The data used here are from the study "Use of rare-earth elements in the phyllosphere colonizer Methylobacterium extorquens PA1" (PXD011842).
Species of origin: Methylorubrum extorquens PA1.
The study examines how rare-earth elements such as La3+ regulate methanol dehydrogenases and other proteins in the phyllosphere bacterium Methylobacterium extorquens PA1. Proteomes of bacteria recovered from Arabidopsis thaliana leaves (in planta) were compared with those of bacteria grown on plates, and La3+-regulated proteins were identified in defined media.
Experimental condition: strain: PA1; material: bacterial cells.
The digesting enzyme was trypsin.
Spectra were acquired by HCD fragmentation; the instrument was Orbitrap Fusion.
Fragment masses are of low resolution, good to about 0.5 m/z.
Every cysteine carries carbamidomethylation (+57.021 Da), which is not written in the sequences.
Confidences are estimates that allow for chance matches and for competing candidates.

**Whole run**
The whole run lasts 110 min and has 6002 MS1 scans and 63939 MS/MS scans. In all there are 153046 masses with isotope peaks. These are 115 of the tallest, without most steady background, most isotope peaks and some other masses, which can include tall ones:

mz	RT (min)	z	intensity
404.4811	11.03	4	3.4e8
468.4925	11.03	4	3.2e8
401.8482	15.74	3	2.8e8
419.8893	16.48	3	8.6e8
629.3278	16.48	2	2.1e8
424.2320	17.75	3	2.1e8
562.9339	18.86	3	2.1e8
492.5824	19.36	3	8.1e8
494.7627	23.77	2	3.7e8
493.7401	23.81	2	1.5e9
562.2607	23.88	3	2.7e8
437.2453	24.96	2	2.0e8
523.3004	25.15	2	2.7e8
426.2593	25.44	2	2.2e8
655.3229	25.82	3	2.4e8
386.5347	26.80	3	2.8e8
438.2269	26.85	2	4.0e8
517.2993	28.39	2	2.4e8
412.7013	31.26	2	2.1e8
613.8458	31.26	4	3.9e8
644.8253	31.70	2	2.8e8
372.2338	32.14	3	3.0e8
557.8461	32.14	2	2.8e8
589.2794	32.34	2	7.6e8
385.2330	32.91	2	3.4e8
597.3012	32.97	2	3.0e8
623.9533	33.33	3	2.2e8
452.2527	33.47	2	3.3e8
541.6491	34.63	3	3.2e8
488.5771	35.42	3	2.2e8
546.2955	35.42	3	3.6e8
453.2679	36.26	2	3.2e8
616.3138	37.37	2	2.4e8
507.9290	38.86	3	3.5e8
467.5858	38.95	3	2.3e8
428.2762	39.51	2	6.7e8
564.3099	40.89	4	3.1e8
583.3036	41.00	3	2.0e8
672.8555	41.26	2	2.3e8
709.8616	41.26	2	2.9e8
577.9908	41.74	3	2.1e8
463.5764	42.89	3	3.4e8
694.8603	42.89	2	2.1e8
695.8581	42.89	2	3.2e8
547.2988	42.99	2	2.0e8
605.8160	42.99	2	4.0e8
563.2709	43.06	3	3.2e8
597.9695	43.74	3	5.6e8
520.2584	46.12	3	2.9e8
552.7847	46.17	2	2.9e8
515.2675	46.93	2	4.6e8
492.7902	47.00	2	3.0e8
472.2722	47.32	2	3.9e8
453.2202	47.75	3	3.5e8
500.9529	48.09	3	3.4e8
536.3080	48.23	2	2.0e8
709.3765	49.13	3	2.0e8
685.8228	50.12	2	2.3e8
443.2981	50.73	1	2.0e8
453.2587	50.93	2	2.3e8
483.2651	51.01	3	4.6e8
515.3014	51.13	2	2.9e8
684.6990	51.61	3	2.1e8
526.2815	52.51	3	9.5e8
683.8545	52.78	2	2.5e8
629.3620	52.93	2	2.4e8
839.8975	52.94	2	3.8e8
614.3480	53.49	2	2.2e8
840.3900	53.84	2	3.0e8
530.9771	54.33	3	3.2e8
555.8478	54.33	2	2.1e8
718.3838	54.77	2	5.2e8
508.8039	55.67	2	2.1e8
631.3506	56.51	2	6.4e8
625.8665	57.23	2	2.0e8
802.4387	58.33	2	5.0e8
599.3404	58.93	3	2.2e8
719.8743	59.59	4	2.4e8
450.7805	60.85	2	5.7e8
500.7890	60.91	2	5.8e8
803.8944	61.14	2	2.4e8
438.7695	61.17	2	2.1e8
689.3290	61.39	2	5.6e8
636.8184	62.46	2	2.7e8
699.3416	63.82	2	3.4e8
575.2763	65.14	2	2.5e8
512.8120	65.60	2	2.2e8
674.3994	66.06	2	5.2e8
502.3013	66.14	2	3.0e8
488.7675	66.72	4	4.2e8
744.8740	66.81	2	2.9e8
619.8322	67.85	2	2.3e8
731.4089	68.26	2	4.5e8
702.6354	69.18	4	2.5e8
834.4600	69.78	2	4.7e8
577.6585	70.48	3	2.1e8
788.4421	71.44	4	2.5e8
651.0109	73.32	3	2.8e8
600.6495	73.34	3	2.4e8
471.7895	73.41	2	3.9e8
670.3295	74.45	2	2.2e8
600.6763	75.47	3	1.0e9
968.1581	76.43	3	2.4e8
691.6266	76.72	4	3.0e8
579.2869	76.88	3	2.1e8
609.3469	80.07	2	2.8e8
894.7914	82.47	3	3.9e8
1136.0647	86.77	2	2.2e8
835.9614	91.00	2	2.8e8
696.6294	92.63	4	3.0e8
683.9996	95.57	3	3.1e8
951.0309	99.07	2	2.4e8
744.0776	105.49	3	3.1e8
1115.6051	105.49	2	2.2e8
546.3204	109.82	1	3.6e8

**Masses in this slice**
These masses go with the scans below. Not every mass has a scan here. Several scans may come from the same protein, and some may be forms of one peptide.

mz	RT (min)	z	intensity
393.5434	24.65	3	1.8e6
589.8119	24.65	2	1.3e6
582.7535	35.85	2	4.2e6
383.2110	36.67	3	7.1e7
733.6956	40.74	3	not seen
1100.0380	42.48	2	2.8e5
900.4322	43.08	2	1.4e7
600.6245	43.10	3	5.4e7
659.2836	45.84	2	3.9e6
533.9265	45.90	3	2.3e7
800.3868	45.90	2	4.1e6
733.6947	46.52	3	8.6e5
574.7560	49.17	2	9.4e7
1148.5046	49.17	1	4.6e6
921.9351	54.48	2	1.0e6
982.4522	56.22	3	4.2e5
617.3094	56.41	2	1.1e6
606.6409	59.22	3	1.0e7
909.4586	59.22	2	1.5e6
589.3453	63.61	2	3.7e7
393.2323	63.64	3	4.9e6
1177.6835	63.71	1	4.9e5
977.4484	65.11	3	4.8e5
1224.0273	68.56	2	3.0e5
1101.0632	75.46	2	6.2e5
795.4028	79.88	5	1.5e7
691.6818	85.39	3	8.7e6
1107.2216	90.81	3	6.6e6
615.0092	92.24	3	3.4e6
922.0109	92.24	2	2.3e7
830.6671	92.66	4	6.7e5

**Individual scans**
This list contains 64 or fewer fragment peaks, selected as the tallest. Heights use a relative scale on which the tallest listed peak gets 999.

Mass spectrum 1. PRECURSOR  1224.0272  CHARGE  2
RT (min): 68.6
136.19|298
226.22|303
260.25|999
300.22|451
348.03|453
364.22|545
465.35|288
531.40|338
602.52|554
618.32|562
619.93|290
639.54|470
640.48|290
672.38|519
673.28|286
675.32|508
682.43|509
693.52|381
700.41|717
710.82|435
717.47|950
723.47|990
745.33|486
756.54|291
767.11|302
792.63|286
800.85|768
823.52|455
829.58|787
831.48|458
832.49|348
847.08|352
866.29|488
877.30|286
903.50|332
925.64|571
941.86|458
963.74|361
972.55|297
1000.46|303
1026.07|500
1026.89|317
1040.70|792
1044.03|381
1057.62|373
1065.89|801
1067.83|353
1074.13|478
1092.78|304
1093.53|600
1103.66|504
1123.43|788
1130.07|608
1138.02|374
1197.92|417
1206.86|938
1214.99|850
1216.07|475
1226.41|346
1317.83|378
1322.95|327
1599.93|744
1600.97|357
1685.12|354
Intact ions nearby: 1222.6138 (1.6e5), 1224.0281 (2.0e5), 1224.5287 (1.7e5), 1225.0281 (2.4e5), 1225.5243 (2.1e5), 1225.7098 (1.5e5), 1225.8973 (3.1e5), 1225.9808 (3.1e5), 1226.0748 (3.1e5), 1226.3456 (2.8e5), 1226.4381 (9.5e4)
Shortlist: unassigned

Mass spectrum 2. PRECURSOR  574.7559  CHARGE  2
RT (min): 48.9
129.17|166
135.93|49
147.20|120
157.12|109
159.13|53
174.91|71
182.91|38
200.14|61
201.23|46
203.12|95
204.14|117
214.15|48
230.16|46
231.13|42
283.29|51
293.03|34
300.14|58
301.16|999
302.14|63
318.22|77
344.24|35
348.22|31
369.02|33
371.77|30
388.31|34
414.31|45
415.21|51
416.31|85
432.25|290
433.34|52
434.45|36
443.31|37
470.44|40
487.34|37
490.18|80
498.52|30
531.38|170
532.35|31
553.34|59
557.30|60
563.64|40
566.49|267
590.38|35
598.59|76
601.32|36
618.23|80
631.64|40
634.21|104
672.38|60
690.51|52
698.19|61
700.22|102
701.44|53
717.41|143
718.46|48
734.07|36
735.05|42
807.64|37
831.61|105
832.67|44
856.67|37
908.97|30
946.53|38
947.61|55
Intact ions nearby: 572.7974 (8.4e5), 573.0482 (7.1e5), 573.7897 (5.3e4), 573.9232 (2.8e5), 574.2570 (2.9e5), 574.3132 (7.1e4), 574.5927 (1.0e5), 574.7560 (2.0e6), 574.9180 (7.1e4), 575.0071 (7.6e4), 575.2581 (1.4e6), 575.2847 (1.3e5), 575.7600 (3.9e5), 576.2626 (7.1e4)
Shortlist:
  SDDNWVMPGK - 0.99
Protein: Methanol dehydrogenase, alpha subunit (mxaF, A0A1P8QPB7, Methylorubrum extorquens)
Peak assignments:
* 147.20 = y1 +K
* 204.14 = y2 +G
* 301.16 = y3 +P
* 531.38 = y5 +VM
* 831.61 = y7 +NW
* 416.31 = y7 2+
* 946.53 = y8 +D
* 203.12 = b2 +SD
* 318.22 = b3 +D
* 618.23 = b5 +NW
* 129.17 = y1-H2O
* 283.29 = y3-H2O
* 300.14 = b3-H2O
* 601.32 = b5-NH3
* 432.25 = y4 or b4
* 700.22 = b6-NH3 or y6-NH3
* 717.41 = y6 or b6
* 159.13 = imm W
* 532.35 = y5 isotope
* 832.67 = y7 isotope

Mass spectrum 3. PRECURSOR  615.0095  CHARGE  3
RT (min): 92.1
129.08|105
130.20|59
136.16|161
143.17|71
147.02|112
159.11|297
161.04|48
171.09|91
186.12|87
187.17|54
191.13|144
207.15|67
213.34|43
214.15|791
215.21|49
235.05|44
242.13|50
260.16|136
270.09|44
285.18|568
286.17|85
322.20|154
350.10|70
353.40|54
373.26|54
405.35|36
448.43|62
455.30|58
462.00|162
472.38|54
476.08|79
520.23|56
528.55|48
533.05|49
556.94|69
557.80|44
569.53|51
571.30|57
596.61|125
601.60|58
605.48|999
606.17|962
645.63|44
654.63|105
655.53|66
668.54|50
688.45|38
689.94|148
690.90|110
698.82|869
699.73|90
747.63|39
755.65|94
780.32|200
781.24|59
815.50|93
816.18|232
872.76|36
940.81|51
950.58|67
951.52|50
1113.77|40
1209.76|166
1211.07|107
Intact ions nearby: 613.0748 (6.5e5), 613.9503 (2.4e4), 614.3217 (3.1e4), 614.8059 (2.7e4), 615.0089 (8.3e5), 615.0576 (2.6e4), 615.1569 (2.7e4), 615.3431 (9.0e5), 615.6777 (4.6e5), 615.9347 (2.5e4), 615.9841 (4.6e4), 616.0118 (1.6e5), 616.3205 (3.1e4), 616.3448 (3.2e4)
Shortlist:
  [Carbamyl]-GLAYWPGDGKTPALILK - 0.85
Protein: Methanol dehydrogenase, alpha subunit (mxaF, A0A1P8QPB7, Methylorubrum extorquens)
Peak assignments:
* 147.02 = y1 +K
* 260.16 = y2 +L
* 373.26 = y3 +I
* 654.63 = y6 +PAL
* 755.65 = y7 +T
* 940.81 = y9 +GK
* 528.55 = y10 2+ +D
* 556.94 = y11 2+ +G
* 1209.76 = y12 +P
* 605.48 = y12 2+
* 698.82 = y13 2+ +W
* 780.32 = y14 2+ +Y
* 815.50 = y15 2+ +A
* 214.15 = b2 +[Carbamyl]-GL
* 285.18 = b3 +A
* 448.43 = b4 +Y
* 129.08 = y1-H2O
* 242.13 = y2-H2O
* 462.00 = y9-H2O 2+
* 596.61 = y12-H2O 2+
* 186.12 = a2
* 136.16 = imm Y
* 159.11 = imm W

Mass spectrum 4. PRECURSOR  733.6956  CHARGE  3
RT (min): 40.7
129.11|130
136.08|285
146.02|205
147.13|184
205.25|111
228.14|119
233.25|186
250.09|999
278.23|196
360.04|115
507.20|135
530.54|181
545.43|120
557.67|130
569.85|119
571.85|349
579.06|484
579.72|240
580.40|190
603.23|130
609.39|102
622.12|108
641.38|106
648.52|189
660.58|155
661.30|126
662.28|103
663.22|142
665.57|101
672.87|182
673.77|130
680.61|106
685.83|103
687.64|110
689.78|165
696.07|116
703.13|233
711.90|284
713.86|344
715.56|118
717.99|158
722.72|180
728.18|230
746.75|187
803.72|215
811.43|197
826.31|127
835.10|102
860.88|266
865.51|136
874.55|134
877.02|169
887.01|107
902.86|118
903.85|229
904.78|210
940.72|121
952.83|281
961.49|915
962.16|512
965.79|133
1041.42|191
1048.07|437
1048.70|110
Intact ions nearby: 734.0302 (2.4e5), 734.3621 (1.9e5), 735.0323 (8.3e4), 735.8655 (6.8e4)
Shortlist:
  NYDSNNFSDLKQIN[Deamidated]KGNVK - 0.80
  NYDSNNFSDLKQ[Deamidated]INKGNVK - 0.05
Protein: Methanol dehydrogenase, alpha subunit (mxaF, A0A1P8QPB7, Methylorubrum extorquens)
Peak assignments, assuming the first:
* 360.04 = y3 +NVK
* 545.43 = y5 +KG
* 571.85 = y10 2+
* 672.87 = y12 2+ +SD
* 746.75 = y13 2+ +F
* 803.72 = y14 2+ +N
* 903.85 = y16 2+ +SN
* 603.23 = y16 3+
* 961.49 = y17 2+ +D
* 278.23 = b2 +NY
* 713.86 = b12 2+
* 129.11 = y1-H2O
* 228.14 = y2-H2O
* 250.09 = a2
* 136.08 = imm Y

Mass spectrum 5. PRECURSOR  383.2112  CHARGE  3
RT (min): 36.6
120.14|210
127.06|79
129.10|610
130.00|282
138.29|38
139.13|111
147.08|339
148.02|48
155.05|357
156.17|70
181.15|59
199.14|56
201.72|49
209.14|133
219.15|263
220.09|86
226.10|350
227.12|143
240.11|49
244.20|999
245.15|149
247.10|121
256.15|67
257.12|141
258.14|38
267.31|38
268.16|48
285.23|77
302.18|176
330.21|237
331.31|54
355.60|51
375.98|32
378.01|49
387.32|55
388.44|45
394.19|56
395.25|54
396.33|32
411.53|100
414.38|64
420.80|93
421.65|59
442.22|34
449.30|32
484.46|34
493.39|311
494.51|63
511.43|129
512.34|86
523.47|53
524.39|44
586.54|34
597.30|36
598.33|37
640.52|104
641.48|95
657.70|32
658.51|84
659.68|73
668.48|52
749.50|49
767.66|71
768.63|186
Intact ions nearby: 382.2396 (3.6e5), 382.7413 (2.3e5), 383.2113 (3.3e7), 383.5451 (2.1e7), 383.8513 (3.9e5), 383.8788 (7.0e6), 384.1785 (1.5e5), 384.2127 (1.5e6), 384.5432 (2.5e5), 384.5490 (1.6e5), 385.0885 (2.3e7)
Shortlist:
  M[Oxidation]VFPGIKDPK - 0.98
Protein: C-type cytochrome (cycA, A0A1S1P5L5, Methylorubrum extorquens)
Peak assignments:
* 147.08 = y1 +K
* 244.20 = y2 +P
* 247.10 = b2 +M[Oxidation]V
* 394.19 = b3 +F
* 129.10 = y1-H2O
* 226.10 = y2-H2O
* 219.15 = a2
* 120.14 = imm F

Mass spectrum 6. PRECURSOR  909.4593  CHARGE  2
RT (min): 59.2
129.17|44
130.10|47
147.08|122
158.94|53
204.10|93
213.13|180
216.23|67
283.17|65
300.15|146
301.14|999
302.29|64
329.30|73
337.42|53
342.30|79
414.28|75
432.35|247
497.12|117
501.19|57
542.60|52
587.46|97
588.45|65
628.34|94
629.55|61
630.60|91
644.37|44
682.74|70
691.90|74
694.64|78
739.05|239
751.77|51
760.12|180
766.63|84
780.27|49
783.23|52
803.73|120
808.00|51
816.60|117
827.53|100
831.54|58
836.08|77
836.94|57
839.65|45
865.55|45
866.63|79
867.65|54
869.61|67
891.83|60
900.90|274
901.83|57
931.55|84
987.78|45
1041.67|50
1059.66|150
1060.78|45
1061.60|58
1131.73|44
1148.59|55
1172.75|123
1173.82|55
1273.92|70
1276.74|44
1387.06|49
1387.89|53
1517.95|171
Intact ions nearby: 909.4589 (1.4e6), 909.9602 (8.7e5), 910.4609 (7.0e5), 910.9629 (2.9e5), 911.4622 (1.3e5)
Against scan 2, this peptide measures about 669.41 Da heavier. Shared peaks include that scan's y1, y2, y3 and y7.
Shortlist:
  LVELSKSDDNWVMPGK - 0.99
Protein: Methanol dehydrogenase, alpha subunit (mxaF, A0A1P8QPB7, Methylorubrum extorquens)
Peak assignments:
* 147.08 = y1 +K
* 204.10 = y2 +G
* 301.14 = y3 +P
* 432.35 = y4 +M
* 831.54 = y7 +NWV
* 1061.60 = y9 +DD
* 1148.59 = y10 +S
* 739.05 = y13 2+ +LSK
* 803.73 = y14 2+ +E
* 213.13 = b2 +LV
* 342.30 = b3 +E
* 129.17 = y1-H2O
* 130.10 = y1-NH3
* 283.17 = y3-H2O
* 414.28 = y4-H2O
* 827.53 = b15-H2O 2+
* 158.94 = imm W

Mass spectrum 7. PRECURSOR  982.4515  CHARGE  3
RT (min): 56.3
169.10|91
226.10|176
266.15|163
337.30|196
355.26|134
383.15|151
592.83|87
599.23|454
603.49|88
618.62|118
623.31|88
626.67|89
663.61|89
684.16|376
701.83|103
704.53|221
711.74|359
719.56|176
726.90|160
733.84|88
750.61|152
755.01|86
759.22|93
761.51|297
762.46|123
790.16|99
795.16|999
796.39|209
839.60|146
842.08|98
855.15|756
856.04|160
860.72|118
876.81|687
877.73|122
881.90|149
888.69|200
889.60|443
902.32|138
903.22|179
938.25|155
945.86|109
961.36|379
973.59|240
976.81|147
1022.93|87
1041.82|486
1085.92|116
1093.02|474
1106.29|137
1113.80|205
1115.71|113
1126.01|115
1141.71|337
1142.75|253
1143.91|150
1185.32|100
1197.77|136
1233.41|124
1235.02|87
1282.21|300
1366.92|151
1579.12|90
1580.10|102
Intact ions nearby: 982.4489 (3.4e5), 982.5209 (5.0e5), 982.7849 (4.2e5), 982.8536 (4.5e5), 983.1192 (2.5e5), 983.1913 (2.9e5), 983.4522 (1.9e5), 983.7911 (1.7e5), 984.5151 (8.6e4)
Shortlist:
  SDDNWVM[Oxidation]PGKNYDSNNFSDLKQINK - 0.90
Protein: Methanol dehydrogenase, alpha subunit (mxaF, A0A1P8QPB7, Methylorubrum extorquens)
Peak assignments:
* 704.53 = y12 2+
* 1041.82 = y18 2+
* 876.81 = y22 3+
* 961.36 = b8
* 976.81 = prec-H2O 3+

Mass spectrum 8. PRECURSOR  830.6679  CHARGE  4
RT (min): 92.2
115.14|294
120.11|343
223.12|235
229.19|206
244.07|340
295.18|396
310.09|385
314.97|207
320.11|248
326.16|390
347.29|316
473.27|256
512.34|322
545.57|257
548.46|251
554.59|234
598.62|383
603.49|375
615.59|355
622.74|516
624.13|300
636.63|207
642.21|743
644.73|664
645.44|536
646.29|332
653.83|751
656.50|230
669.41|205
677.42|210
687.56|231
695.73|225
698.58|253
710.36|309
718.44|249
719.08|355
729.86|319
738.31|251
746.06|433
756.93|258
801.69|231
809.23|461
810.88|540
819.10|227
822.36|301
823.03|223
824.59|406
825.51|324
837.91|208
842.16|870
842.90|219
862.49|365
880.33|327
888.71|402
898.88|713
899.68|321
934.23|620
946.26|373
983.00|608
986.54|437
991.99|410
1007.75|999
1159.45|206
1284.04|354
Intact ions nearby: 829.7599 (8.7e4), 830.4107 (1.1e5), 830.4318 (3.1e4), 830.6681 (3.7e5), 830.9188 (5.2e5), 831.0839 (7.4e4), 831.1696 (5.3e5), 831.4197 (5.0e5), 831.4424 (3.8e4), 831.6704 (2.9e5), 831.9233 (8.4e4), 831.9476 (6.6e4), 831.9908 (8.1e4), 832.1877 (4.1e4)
Shortlist:
  MYIHTSFPNNTFALGLDDPGTILWQDKPK - 0.99
Protein: Methanol dehydrogenase, alpha subunit (mxaF, A0A1P8QPB7, Methylorubrum extorquens)
Peak assignments:
* 244.07 = y2 +PK
* 615.59 = y5 +QDK
* 756.93 = y13 2+
* 842.16 = y15 2+ +GL
* 898.88 = y16 2+ +L
* 934.23 = y17 2+ +A
* 1007.75 = y18 2+ +F
* 295.18 = b2 +MY
* 880.33 = b7
* 603.49 = b10 2+ +PNN
* 653.83 = b11 2+ +T
* 120.11 = imm F

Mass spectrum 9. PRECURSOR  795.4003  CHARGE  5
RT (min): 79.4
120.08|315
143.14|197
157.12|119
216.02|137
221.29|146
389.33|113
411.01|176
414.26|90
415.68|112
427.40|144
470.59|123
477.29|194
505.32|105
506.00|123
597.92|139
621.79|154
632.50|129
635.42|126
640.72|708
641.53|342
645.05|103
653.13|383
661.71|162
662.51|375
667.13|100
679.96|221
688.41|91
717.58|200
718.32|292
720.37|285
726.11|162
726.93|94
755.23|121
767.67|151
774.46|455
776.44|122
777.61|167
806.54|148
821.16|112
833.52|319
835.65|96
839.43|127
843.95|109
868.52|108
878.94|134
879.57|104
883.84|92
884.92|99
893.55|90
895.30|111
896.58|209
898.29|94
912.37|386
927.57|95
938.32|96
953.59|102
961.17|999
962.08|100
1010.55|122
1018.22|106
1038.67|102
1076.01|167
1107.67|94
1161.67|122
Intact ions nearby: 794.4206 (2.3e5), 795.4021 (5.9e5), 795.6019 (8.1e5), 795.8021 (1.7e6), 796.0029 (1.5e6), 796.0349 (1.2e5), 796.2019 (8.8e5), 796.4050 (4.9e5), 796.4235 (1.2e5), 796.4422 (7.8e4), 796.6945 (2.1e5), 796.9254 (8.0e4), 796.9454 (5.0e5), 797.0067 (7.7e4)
Shortlist:
  M[Oxidation]YIHTSFPNNTFALGLDDPGTILWQDKPKQNPAAR - 0.90
Protein: Methanol dehydrogenase, alpha subunit (mxaF, A0A1P8QPB7, Methylorubrum extorquens)
Peak assignments:
* 414.26 = y4
* 505.32 = y9 2+
* 776.44 = y13 2+
* 640.72 = y17 3+
* 1018.22 = y18 2+ +D
* 717.58 = y19 3+ +D
* 755.23 = y20 3+ +L
* 774.46 = y21 3+ +G
* 835.65 = y23 3+ +AL
* 896.58 = b7
* 661.71 = b11 2+
* 157.12 = y1-H2O
* 1076.01 = b19 2+ or y19 2+
* 1107.67 = b9 or y10-NH3
* 120.08 = imm F

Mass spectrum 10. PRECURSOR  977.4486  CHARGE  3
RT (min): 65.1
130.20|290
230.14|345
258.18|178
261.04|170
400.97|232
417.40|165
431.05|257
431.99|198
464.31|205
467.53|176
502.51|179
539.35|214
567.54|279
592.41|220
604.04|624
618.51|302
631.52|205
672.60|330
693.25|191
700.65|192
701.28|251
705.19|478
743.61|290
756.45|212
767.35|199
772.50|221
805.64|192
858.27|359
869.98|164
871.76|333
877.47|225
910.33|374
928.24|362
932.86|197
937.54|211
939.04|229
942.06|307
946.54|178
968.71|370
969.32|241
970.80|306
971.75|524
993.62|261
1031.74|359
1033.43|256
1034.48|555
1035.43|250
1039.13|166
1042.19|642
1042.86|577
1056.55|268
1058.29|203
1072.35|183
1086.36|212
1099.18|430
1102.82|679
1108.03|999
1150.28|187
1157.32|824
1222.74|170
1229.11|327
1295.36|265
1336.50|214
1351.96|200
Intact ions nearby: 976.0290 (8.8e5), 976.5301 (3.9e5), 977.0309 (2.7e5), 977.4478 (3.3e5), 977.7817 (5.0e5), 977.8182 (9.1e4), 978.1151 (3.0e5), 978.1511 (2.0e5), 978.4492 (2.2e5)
Shortlist:
  SDDNWVMPGKNYDSN[Deamidated]NFSDLKQINK - 0.20
  SDDNWVMPGKNYDSNN[Deamidated]FSDLKQINK - 0.10
  SDDNWVMPGKNYDSNNFSDLKQ[Deamidated]INK - 0.05
  SDDNWVMPGKN[Deamidated]YDSNNFSDLKQINK - 0.05
Protein: Methanol dehydrogenase, alpha subunit (mxaF, A0A1P8QPB7, Methylorubrum extorquens), if the peptide is right
Peak assignments, assuming the first:
* 261.04 = y2 +NK
* 502.51 = y4 +QI
* 743.61 = y6 +LK
* 604.04 = y10 2+
* 705.19 = y12 2+ +SN[Deamidated]
* 1042.19 = y18 2+
* 1157.32 = y20 2+ +VM
* 910.33 = y23 3+ +DNW
* 618.51 = b5
* 805.64 = b14 2+
* 130.20 = y1-NH3
* 993.62 = b17 2+ or y17 2+
* 971.75 = prec-H2O 3+

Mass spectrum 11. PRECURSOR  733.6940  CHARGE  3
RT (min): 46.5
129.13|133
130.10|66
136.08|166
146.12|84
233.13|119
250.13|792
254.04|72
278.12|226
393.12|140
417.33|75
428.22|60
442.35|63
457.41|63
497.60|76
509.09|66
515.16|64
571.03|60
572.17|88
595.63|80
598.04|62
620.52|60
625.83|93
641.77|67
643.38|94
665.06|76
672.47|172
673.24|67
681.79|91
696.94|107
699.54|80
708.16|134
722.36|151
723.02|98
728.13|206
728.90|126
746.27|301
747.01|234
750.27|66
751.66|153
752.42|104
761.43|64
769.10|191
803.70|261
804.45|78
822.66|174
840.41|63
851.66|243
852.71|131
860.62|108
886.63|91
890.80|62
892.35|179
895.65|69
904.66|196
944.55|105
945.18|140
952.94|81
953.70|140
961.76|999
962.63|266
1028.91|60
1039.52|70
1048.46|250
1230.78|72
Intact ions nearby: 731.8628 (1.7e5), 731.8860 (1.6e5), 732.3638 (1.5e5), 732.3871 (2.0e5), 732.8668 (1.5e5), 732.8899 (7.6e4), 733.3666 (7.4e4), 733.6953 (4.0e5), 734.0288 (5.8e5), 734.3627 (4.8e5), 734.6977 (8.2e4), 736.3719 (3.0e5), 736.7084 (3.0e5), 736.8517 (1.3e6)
Shortlist:
  NYDSNNFSDLKQIN[Deamidated]KGNVK - 0.60
  NYDSNN[Deamidated]FSDLKQINKGNVK - 0.10
  NYDSNNFSDLKQ[Deamidated]INKGNVK - 0.10
  NYDSN[Deamidated]NFSDLKQINKGNVK - 0.05
Protein: Methanol dehydrogenase, alpha subunit (mxaF, A0A1P8QPB7, Methylorubrum extorquens)
Peak assignments, assuming the first:
* 417.33 = y4
* 515.16 = y9 2+
* 572.17 = y10 2+ +L
* 746.27 = y13 2+ +FSD
* 803.70 = y14 2+ +N
* 860.62 = y15 2+ +N
* 961.76 = y17 2+ +DS
* 278.12 = b2 +NY
* 393.12 = b3 +D
* 708.16 = b6 +SNN
* 892.35 = b15 2+
* 129.13 = y1-H2O
* 643.38 = y6-NH3
* 620.52 = y11-H2O 2+
* 851.66 = y15-H2O 2+
* 761.43 = b13-H2O 2+
* 250.13 = a2
* 136.08 = imm Y

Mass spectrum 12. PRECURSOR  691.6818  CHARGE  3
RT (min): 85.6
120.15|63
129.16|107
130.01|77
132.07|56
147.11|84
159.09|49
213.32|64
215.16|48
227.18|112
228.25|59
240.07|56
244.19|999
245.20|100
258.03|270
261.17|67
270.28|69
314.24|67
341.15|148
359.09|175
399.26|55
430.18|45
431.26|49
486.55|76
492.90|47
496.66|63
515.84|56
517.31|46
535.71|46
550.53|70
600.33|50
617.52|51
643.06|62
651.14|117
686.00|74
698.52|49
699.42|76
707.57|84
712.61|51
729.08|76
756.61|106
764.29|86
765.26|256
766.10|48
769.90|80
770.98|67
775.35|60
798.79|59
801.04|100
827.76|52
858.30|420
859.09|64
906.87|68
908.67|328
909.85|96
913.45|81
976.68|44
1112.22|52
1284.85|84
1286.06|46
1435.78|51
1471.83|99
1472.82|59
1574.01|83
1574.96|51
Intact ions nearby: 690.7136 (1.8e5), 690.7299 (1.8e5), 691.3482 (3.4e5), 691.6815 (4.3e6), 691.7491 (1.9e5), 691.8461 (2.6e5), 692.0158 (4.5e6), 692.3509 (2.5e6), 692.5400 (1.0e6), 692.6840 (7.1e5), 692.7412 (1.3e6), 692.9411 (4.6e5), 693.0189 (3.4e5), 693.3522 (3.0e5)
Shortlist:
  SGLTWDEANLKEWLADPK - 0.99
Protein: C-type cytochrome (cycA, A0A1S1P5L5, Methylorubrum extorquens)
Peak assignments:
* 147.11 = y1 +K
* 244.19 = y2 +P
* 430.18 = y4 +AD
* 858.30 = y7 +EWL
* 550.53 = y9 2+ +LK
* 1284.85 = y11 +AN
* 707.57 = y12 2+ +E
* 765.26 = y13 2+ +D
* 908.67 = y15 2+ +TW
* 258.03 = b3 +SGL
* 129.16 = y1-H2O
* 227.18 = y2-NH3
* 240.07 = b3-H2O
* 341.15 = b4-H2O or y3-H2O
* 359.09 = y3 or b4
* 756.61 = b13-H2O 2+ or y13-NH3 2+
* 159.09 = imm W

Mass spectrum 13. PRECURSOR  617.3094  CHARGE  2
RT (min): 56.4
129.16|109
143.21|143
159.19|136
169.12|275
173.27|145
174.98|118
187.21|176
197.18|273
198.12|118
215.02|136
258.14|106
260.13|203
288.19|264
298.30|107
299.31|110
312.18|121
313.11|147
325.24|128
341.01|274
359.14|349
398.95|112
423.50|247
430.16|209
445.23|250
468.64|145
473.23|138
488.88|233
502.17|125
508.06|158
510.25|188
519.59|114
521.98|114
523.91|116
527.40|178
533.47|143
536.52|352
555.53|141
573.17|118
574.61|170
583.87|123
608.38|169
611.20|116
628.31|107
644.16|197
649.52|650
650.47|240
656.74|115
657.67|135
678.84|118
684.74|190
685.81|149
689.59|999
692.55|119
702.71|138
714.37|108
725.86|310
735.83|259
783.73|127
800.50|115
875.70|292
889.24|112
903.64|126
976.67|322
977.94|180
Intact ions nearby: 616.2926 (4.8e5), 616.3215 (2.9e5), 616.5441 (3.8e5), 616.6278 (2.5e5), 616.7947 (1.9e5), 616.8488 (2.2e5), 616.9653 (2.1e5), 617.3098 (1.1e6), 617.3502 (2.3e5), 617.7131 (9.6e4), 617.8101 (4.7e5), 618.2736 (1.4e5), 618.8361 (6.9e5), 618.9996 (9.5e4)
Shortlist:
  SGLTWDEANLK - 0.95
Protein: C-type cytochrome (cycA, A0A1S1P5L5, Methylorubrum extorquens)
Peak assignments:
* 574.61 = y5
* 689.59 = y6 +D
* 875.70 = y7 +W
* 976.67 = y8 +T
* 488.88 = y8 2+
* 258.14 = b3 +SGL
* 359.14 = b4 +T
* 536.52 = y9-H2O 2+
* 527.40 = b5-H2O
* 608.38 = prec-H2O 2+
* 159.19 = imm W

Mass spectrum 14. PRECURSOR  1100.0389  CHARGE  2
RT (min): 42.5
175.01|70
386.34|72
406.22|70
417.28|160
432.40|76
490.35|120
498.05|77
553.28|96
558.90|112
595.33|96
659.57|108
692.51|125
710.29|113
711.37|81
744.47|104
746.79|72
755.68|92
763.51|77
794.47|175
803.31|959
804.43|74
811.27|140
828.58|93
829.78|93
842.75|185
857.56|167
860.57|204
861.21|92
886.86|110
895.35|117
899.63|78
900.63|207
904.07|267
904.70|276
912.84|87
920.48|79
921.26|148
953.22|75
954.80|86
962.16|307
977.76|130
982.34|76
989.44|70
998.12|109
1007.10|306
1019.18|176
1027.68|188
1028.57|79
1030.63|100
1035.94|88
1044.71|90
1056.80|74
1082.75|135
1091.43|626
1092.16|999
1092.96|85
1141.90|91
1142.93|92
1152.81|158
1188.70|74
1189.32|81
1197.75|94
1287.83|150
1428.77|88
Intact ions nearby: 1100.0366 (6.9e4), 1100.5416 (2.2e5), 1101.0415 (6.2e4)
Shortlist:
  NYDSN[Deamidated]NFSDLKQINKGNVK - 0.80
  NYDSNN[Deamidated]FSDLKQINKGNVK - 0.10
Protein: Methanol dehydrogenase, alpha subunit (mxaF, A0A1P8QPB7, Methylorubrum extorquens)
Peak assignments, assuming the first:
* 417.28 = y4
* 659.57 = y6 +NK
* 900.63 = y8 +QI
* 1141.90 = y10 +LK
* 803.31 = y14 2+
* 860.57 = y15 2+ +N[Deamidated]
* 904.07 = y16 2+ +S
* 595.33 = b5
* 920.48 = b16 2+
* 1091.43 = prec-H2O 2+

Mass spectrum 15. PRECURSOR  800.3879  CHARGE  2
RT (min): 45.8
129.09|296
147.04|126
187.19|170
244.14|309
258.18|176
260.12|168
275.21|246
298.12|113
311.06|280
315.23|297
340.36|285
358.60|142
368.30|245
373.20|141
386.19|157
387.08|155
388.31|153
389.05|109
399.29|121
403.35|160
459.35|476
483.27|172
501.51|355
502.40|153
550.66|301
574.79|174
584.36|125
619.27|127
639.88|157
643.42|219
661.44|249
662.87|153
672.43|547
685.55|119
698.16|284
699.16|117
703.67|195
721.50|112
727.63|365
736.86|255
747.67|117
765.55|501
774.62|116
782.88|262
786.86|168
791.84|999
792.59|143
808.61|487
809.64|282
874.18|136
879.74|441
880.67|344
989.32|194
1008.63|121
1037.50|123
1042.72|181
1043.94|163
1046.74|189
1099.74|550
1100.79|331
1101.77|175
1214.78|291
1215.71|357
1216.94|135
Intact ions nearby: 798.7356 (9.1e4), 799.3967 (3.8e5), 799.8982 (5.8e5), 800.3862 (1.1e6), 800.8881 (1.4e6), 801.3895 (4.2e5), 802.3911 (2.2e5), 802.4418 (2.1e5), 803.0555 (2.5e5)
Shortlist:
  AGEGADGYAFSDALKK - 0.99
Protein: C-type cytochrome (cycA, A0A1S1P5L5, Methylorubrum extorquens)
Peak assignments:
* 147.04 = y1 +K
* 275.21 = y2 +K
* 459.35 = y4 +AL
* 661.44 = y6 +SD
* 808.61 = y7 +F
* 879.74 = y8 +A
* 1042.72 = y9 +Y
* 1099.74 = y10 +G
* 550.66 = y10 2+
* 1214.78 = y11 +D
* 129.09 = b2 +AG
* 258.18 = b3 +E
* 315.23 = b4 +G
* 386.19 = b5 +A
* 501.51 = b6 +D
* 721.50 = b8 +GY
* 368.30 = b5-H2O
* 483.27 = b6-H2O
* 1008.63 = b11-H2O
* 643.42 = y12 2+ or y6-H2O
* 727.63 = b15 2+ or y14-H2O 2+
* 791.84 = prec-H2O 2+
* 502.40 = b6 isotope
* 809.64 = y7 isotope
* 1100.79 = y10 isotope

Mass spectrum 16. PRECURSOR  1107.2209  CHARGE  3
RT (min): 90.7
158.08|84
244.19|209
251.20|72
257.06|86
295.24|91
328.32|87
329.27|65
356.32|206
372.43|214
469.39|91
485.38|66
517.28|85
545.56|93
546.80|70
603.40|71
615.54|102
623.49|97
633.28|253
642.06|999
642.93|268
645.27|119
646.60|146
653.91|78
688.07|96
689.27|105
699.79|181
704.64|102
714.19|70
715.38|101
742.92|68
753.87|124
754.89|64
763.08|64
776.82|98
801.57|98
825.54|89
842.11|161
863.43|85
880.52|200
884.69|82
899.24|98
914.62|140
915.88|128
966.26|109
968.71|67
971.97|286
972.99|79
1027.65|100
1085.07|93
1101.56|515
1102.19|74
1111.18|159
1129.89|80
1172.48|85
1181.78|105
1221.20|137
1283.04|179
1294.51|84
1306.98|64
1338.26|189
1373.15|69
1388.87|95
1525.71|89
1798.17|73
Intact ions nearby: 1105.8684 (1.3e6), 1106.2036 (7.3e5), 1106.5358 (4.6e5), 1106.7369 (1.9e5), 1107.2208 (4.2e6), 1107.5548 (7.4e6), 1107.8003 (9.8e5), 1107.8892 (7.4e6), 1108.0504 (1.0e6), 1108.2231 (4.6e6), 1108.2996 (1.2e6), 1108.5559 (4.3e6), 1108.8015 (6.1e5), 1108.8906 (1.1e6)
Same neutral mass as scan 8, at another charge, but 2 min earlier. The peaks in common include that scan's b2, b7, b10 2+, b11 2+, y5 and y15 2+.
Shortlist:
  MYIHTSFPNNTFALGLDDPGTILWQDKPK - 0.99
Protein: Methanol dehydrogenase, alpha subunit (mxaF, A0A1P8QPB7, Methylorubrum extorquens)
Peak assignments:
* 372.43 = y3 +KPK
* 615.54 = y5 +QD
* 801.57 = y6 +W
* 914.62 = y7 +L
* 1027.65 = y8 +I
* 1283.04 = y11 +PGT
* 642.06 = y11 2+
* 842.11 = y15 2+
* 623.49 = y17 3+ +AL
* 1172.48 = y21 2+
* 1294.51 = y23 2+ +FP
* 971.97 = y26 3+ +HTS
* 295.24 = b2 +MY
* 646.60 = b5 +IHT
* 880.52 = b7 +SF
* 603.40 = b10 2+ +PNN
* 653.91 = b11 2+ +T
* 763.08 = b13 2+ +FA
* 469.39 = y4-H2O
* 715.38 = b6-H2O
* 244.19 = y2 or y4 2+
* 1101.56 = prec-H2O 3+

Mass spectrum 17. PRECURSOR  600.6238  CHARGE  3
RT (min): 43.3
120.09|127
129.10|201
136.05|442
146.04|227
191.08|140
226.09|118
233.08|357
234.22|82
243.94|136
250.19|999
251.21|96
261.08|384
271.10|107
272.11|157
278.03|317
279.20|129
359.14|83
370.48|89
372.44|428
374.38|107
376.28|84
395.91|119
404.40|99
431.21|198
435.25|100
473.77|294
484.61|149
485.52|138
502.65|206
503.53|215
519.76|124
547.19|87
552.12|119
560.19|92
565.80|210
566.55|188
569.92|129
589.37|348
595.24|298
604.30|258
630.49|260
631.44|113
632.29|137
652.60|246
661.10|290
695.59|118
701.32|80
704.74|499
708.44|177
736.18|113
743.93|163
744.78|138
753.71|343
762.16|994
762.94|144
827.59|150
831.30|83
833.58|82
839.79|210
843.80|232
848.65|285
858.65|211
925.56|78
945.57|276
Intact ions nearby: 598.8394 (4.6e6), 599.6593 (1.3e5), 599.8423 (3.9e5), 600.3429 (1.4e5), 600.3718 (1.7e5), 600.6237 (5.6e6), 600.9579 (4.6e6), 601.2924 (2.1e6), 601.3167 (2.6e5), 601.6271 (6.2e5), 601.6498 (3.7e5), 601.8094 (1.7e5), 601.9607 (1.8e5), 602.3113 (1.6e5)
Shortlist:
  NYDSNNFSDLKQINK - 0.99
Protein: Methanol dehydrogenase, alpha subunit (mxaF, A0A1P8QPB7, Methylorubrum extorquens)
Peak assignments:
* 261.08 = y2 +NK
* 374.38 = y3 +I
* 630.49 = y5 +KQ
* 372.44 = y6 2+ +L
* 858.65 = y7 +D
* 945.57 = y8 +S
* 547.19 = y9 2+ +F
* 661.10 = y11 2+ +NN
* 704.74 = y12 2+ +S
* 762.16 = y13 2+ +D
* 843.80 = y14 2+ +Y
* 278.03 = b2 +NY
* 708.44 = b6
* 827.59 = b14 2+
* 925.56 = b8-NH3
* 250.19 = a2
* 120.09 = imm F
* 136.05 = imm Y
* 631.44 = y5 isotope

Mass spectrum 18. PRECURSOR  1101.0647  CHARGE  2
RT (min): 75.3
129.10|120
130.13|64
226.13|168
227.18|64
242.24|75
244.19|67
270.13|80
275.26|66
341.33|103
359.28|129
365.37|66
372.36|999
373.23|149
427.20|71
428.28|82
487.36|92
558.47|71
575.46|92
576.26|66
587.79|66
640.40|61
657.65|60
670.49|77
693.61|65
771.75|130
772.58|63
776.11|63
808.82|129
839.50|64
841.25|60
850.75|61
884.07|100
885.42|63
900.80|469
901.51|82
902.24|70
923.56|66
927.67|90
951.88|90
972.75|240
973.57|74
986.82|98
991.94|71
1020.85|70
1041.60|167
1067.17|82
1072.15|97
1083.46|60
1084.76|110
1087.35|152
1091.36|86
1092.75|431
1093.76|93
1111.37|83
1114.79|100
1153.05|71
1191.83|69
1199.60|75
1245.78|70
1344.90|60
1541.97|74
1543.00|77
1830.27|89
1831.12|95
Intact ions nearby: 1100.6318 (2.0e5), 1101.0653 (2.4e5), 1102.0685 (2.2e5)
Relative to scan 12, this peptide measures about 128.09 Da heavier. Moved by the same mass, divided by the ion's charge: scan 12's y1 to 275.26 (y2 here), y2 to 372.36 (y3 here), y4 to 558.47 (y5 here), y7 to 986.82 (y8 here), y12 2+ to 771.75 (y13 2+ here).
Shortlist:
  SGLTWDEANLKEWLADPKK - 0.99
Protein: C-type cytochrome (cycA, A0A1S1P5L5, Methylorubrum extorquens)
Peak assignments:
* 275.26 = y2 +KK
* 372.36 = y3 +P
* 487.36 = y4 +D
* 558.47 = y5 +A
* 986.82 = y8 +EWL
* 1114.79 = y9 +K
* 1541.97 = y13
* 771.75 = y13 2+
* 972.75 = y16 2+ +TWD
* 359.28 = b4
* 1087.35 = b10
* 1344.90 = b12 +KE
* 129.10 = y1-H2O
* 839.50 = y7-H2O
* 341.33 = b4-H2O
* 373.23 = y3 isotope
* 1543.00 = y13 isotope

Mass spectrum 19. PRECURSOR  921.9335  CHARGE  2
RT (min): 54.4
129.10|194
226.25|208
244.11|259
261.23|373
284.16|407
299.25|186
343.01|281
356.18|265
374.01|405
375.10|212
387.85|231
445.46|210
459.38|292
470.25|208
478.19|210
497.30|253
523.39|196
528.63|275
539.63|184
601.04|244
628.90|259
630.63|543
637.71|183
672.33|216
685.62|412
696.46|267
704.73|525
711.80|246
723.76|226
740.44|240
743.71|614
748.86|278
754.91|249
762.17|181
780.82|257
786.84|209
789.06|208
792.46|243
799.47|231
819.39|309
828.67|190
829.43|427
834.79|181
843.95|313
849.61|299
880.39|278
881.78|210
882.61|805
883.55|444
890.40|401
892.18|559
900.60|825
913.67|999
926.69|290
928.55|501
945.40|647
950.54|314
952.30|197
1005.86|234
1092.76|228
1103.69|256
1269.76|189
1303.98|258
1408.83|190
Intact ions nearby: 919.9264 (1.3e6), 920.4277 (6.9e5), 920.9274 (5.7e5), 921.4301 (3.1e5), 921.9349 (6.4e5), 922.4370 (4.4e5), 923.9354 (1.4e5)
Against scan 17, this peptide measures about 43.00 Da heavier. Recurring here: scan 17's y2, y3, y5, y8, y12 2+ and y13 2+.
Shortlist:
  [Carbamyl]-NYDSNNFSDLKQINK - 0.80
Protein: Methanol dehydrogenase, alpha subunit (mxaF, A0A1P8QPB7, Methylorubrum extorquens), if the peptide is right
Peak assignments:
* 261.23 = y2 +NK
* 374.01 = y3 +I
* 630.63 = y5 +KQ
* 743.71 = y6 +L
* 945.40 = y8 +SD
* 1092.76 = y9 +F
* 704.73 = y12 2+ +SNN
* 762.17 = y13 2+ +D
* 523.39 = b4
* 129.10 = y1-H2O
* 244.11 = y2-NH3
* 356.18 = y3-H2O
* 880.39 = b7-H2O

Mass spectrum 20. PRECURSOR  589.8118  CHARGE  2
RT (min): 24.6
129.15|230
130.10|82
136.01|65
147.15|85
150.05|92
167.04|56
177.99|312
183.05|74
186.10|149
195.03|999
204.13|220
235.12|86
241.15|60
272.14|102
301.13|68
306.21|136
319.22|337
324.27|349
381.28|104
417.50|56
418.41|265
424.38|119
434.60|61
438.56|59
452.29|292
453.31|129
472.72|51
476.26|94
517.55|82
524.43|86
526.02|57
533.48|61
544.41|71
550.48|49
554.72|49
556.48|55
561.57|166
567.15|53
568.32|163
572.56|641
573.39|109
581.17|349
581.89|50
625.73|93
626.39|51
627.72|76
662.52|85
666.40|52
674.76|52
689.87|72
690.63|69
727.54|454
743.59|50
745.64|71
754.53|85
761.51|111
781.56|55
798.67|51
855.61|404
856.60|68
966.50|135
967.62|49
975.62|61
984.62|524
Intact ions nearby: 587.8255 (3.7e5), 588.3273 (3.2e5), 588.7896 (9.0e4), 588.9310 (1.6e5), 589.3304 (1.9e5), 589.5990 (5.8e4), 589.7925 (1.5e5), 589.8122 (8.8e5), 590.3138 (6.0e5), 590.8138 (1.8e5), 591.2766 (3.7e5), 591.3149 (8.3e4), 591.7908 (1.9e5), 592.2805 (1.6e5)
Shortlist:
  GHEGAPLVVDGK - 0.99
Protein: Methanol dehydrogenase, alpha subunit (mxaF, A0A1P8QPB7, Methylorubrum extorquens)
Peak assignments:
* 147.15 = y1 +K
* 204.13 = y2 +G
* 319.22 = y3 +D
* 418.41 = y4 +V
* 727.54 = y7 +PLV
* 798.67 = y8 +A
* 855.61 = y9 +G
* 984.62 = y10 +E
* 561.57 = y11 2+ +H
* 195.03 = b2 +GH
* 324.27 = b3 +E
* 381.28 = b4 +G
* 452.29 = b5 +A
* 662.52 = b7 +PL
* 761.51 = b8 +V
* 975.62 = b10 +VD
* 129.15 = y1-H2O
* 781.56 = y8-NH3
* 306.21 = b3-H2O
* 743.59 = b8-H2O
* 424.38 = a5
* 581.17 = prec-H2O 2+
* 856.60 = y9 isotope

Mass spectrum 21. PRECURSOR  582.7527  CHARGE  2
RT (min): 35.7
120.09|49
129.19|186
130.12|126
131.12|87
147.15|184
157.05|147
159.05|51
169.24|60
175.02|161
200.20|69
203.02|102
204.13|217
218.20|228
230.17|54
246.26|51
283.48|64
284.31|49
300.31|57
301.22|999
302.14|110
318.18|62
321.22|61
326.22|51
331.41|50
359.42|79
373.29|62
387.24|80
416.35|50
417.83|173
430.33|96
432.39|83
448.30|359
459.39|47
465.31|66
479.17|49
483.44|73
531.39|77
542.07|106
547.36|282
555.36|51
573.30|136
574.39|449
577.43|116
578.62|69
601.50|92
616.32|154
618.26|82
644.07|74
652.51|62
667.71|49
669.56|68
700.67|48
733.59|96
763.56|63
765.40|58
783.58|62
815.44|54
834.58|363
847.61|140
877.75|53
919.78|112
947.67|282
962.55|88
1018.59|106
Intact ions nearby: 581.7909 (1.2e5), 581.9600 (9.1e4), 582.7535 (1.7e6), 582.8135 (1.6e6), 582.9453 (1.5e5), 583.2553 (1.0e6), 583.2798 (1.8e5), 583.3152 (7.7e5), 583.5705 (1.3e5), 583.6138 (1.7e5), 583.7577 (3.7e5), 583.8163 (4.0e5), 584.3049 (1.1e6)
Compared with scan 2, this peptide measures about 15.99 Da heavier. Recurring here: that scan's b2, b3, b5, y1, y2 and y3. Moved by the same mass: scan 2's y5 to 547.36, y7 to 847.61, y8 to 962.55.
Shortlist:
  SDDNWVM[Oxidation]PGK - 0.99
Protein: Methanol dehydrogenase, alpha subunit (mxaF, A0A1P8QPB7, Methylorubrum extorquens)
Peak assignments:
* 147.15 = y1 +K
* 204.13 = y2 +G
* 301.22 = y3 +P
* 448.30 = y4 +M[Oxidation]
* 547.36 = y5 +V
* 733.59 = y6 +W
* 847.61 = y7 +N
* 962.55 = y8 +D
* 203.02 = b2 +SD
* 318.18 = b3 +D
* 432.39 = b4 +N
* 618.26 = b5 +W
* 1018.59 = b9
* 129.19 = y1-H2O
* 430.33 = y4-H2O
* 300.31 = b3-H2O
* 175.02 = a2
* 159.05 = imm W

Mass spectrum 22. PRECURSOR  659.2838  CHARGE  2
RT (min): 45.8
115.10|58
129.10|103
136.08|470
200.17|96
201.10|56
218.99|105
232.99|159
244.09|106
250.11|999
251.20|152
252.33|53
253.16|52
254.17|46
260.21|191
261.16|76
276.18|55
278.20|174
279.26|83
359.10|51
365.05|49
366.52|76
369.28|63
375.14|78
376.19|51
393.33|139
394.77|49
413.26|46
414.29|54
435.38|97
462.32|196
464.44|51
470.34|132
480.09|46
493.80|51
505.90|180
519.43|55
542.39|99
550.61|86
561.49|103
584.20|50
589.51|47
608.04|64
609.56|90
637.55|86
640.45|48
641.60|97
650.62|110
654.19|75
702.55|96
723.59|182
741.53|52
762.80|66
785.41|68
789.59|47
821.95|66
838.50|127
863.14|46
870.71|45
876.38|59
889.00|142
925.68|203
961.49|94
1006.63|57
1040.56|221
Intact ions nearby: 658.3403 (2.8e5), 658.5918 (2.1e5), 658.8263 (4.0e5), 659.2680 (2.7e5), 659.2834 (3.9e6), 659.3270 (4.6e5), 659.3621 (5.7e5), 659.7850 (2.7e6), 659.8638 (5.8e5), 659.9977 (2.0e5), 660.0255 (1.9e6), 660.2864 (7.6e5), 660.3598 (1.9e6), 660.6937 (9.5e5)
Shortlist:
  NYDSN[Deamidated]NFSDLK - 0.85
  NYDSNN[Deamidated]FSDLK - 0.10
Protein: Methanol dehydrogenase, alpha subunit (mxaF, A0A1P8QPB7, Methylorubrum extorquens)
Peak assignments, assuming the first:
* 609.56 = y5
* 723.59 = y6 +N
* 838.50 = y7 +N[Deamidated]
* 925.68 = y8 +S
* 1040.56 = y9 +D
* 278.20 = b2 +NY
* 393.33 = b3 +D
* 480.09 = b4 +S
* 129.10 = y1-H2O
* 250.11 = a2
* 260.21 = y2 or b2-H2O
* 462.32 = y4 or b4-H2O
* 650.62 = prec-H2O 2+
* 136.08 = imm Y

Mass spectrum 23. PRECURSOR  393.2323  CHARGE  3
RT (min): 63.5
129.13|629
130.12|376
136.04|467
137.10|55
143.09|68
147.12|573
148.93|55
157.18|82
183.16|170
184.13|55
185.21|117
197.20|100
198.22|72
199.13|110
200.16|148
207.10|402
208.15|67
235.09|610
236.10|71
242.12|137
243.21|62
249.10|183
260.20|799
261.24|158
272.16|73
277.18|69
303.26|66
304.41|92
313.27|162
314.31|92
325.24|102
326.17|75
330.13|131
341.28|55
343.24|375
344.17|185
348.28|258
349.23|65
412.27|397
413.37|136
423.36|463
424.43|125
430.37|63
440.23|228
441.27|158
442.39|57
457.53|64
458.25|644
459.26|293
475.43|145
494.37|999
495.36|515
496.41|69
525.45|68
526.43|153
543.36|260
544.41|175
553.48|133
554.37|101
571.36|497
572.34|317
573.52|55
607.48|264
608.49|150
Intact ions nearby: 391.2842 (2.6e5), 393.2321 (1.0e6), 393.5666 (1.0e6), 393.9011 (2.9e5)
Shortlist:
  KVDDIIAYLK - 0.99
Protein: C-type cytochrome (cycA, A0A1S1P5L5, Methylorubrum extorquens)
Peak assignments:
* 147.12 = y1 +K
* 260.20 = y2 +L
* 423.36 = y3 +Y
* 494.37 = y4 +A
* 607.48 = y5 +I
* 304.41 = y5 2+
* 525.45 = y9 2+
* 343.24 = b3 +KVD
* 458.25 = b4 +D
* 571.36 = b5 +I
* 129.13 = y1-H2O
* 325.24 = b3-H2O
* 440.23 = b4-H2O
* 200.16 = a2
* 136.04 = imm Y
* 424.43 = y3 isotope

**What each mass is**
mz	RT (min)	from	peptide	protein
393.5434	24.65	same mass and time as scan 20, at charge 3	GHEGAPLVVDGK	mxaF
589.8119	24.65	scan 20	GHEGAPLVVDGK	mxaF
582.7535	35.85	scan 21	SDDNWVM[Oxidation]PGK	mxaF
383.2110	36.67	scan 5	M[Oxidation]VFPGIKDPK	cycA
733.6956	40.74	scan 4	NYDSNNFSDLKQIN[Deamidated]KGNVK (site uncertain)	mxaF
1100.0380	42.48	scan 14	NYDSN[Deamidated]NFSDLKQINKGNVK (site uncertain)	mxaF
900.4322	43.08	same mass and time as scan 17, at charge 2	NYDSNNFSDLKQINK	mxaF
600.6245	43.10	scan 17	NYDSNNFSDLKQINK	mxaF
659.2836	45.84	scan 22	NYDSN[Deamidated]NFSDLK (site uncertain)	mxaF
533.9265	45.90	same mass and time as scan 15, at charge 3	AGEGADGYAFSDALKK	cycA
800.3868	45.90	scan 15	AGEGADGYAFSDALKK	cycA
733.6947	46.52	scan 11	NYDSNNFSDLKQIN[Deamidated]KGNVK (site uncertain)	mxaF
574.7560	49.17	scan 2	SDDNWVMPGK	mxaF
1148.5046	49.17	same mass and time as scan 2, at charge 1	SDDNWVMPGK	mxaF
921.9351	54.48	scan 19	[Carbamyl]-NYDSNNFSDLKQINK (uncertain)	mxaF, if the peptide is right
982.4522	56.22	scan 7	SDDNWVM[Oxidation]PGKNYDSNNFSDLKQINK	mxaF
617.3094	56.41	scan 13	SGLTWDEANLK	cycA
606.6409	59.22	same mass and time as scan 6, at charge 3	LVELSKSDDNWVMPGK	mxaF
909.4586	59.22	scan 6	LVELSKSDDNWVMPGK	mxaF
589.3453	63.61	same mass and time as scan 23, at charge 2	KVDDIIAYLK	cycA
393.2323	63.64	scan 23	KVDDIIAYLK	cycA
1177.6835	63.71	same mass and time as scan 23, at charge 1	KVDDIIAYLK	cycA
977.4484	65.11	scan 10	SDDNWVMPGKNYDSN[Deamidated]NFSDLKQINK (only a guess)	mxaF, if the peptide is right
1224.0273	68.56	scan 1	unlabelled	-
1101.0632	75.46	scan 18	SGLTWDEANLKEWLADPKK	cycA
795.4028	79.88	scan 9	M[Oxidation]YIHTSFPNNTFALGLDDPGTILWQDKPKQNPAAR	mxaF
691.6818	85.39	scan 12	SGLTWDEANLKEWLADPK	cycA
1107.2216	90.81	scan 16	MYIHTSFPNNTFALGLDDPGTILWQDKPK	mxaF
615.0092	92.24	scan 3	[Carbamyl]-GLAYWPGDGKTPALILK	mxaF
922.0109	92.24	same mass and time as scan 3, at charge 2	[Carbamyl]-GLAYWPGDGKTPALILK	mxaF
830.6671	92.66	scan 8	MYIHTSFPNNTFALGLDDPGTILWQDKPK	mxaF

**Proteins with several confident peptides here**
- Scans 2, 3, 4, 6, 7, 8, 9, 11, 14, 16, 17, 20, 21 and 22: 10 peptides of Methanol dehydrogenase, alpha subunit (mxaF, A0A1P8QPB7, Methylorubrum extorquens). These scans cover residues 31-65, 80-126 and 137-153 of its 626 residues. Scans 10 and 19 may belong here too.
- Scans 5, 12, 13, 15, 18 and 23: 6 peptides of C-type cytochrome (cycA, A0A1S1P5L5, Methylorubrum extorquens). These scans cover residues 57-91 and 98-117 of its 120 residues.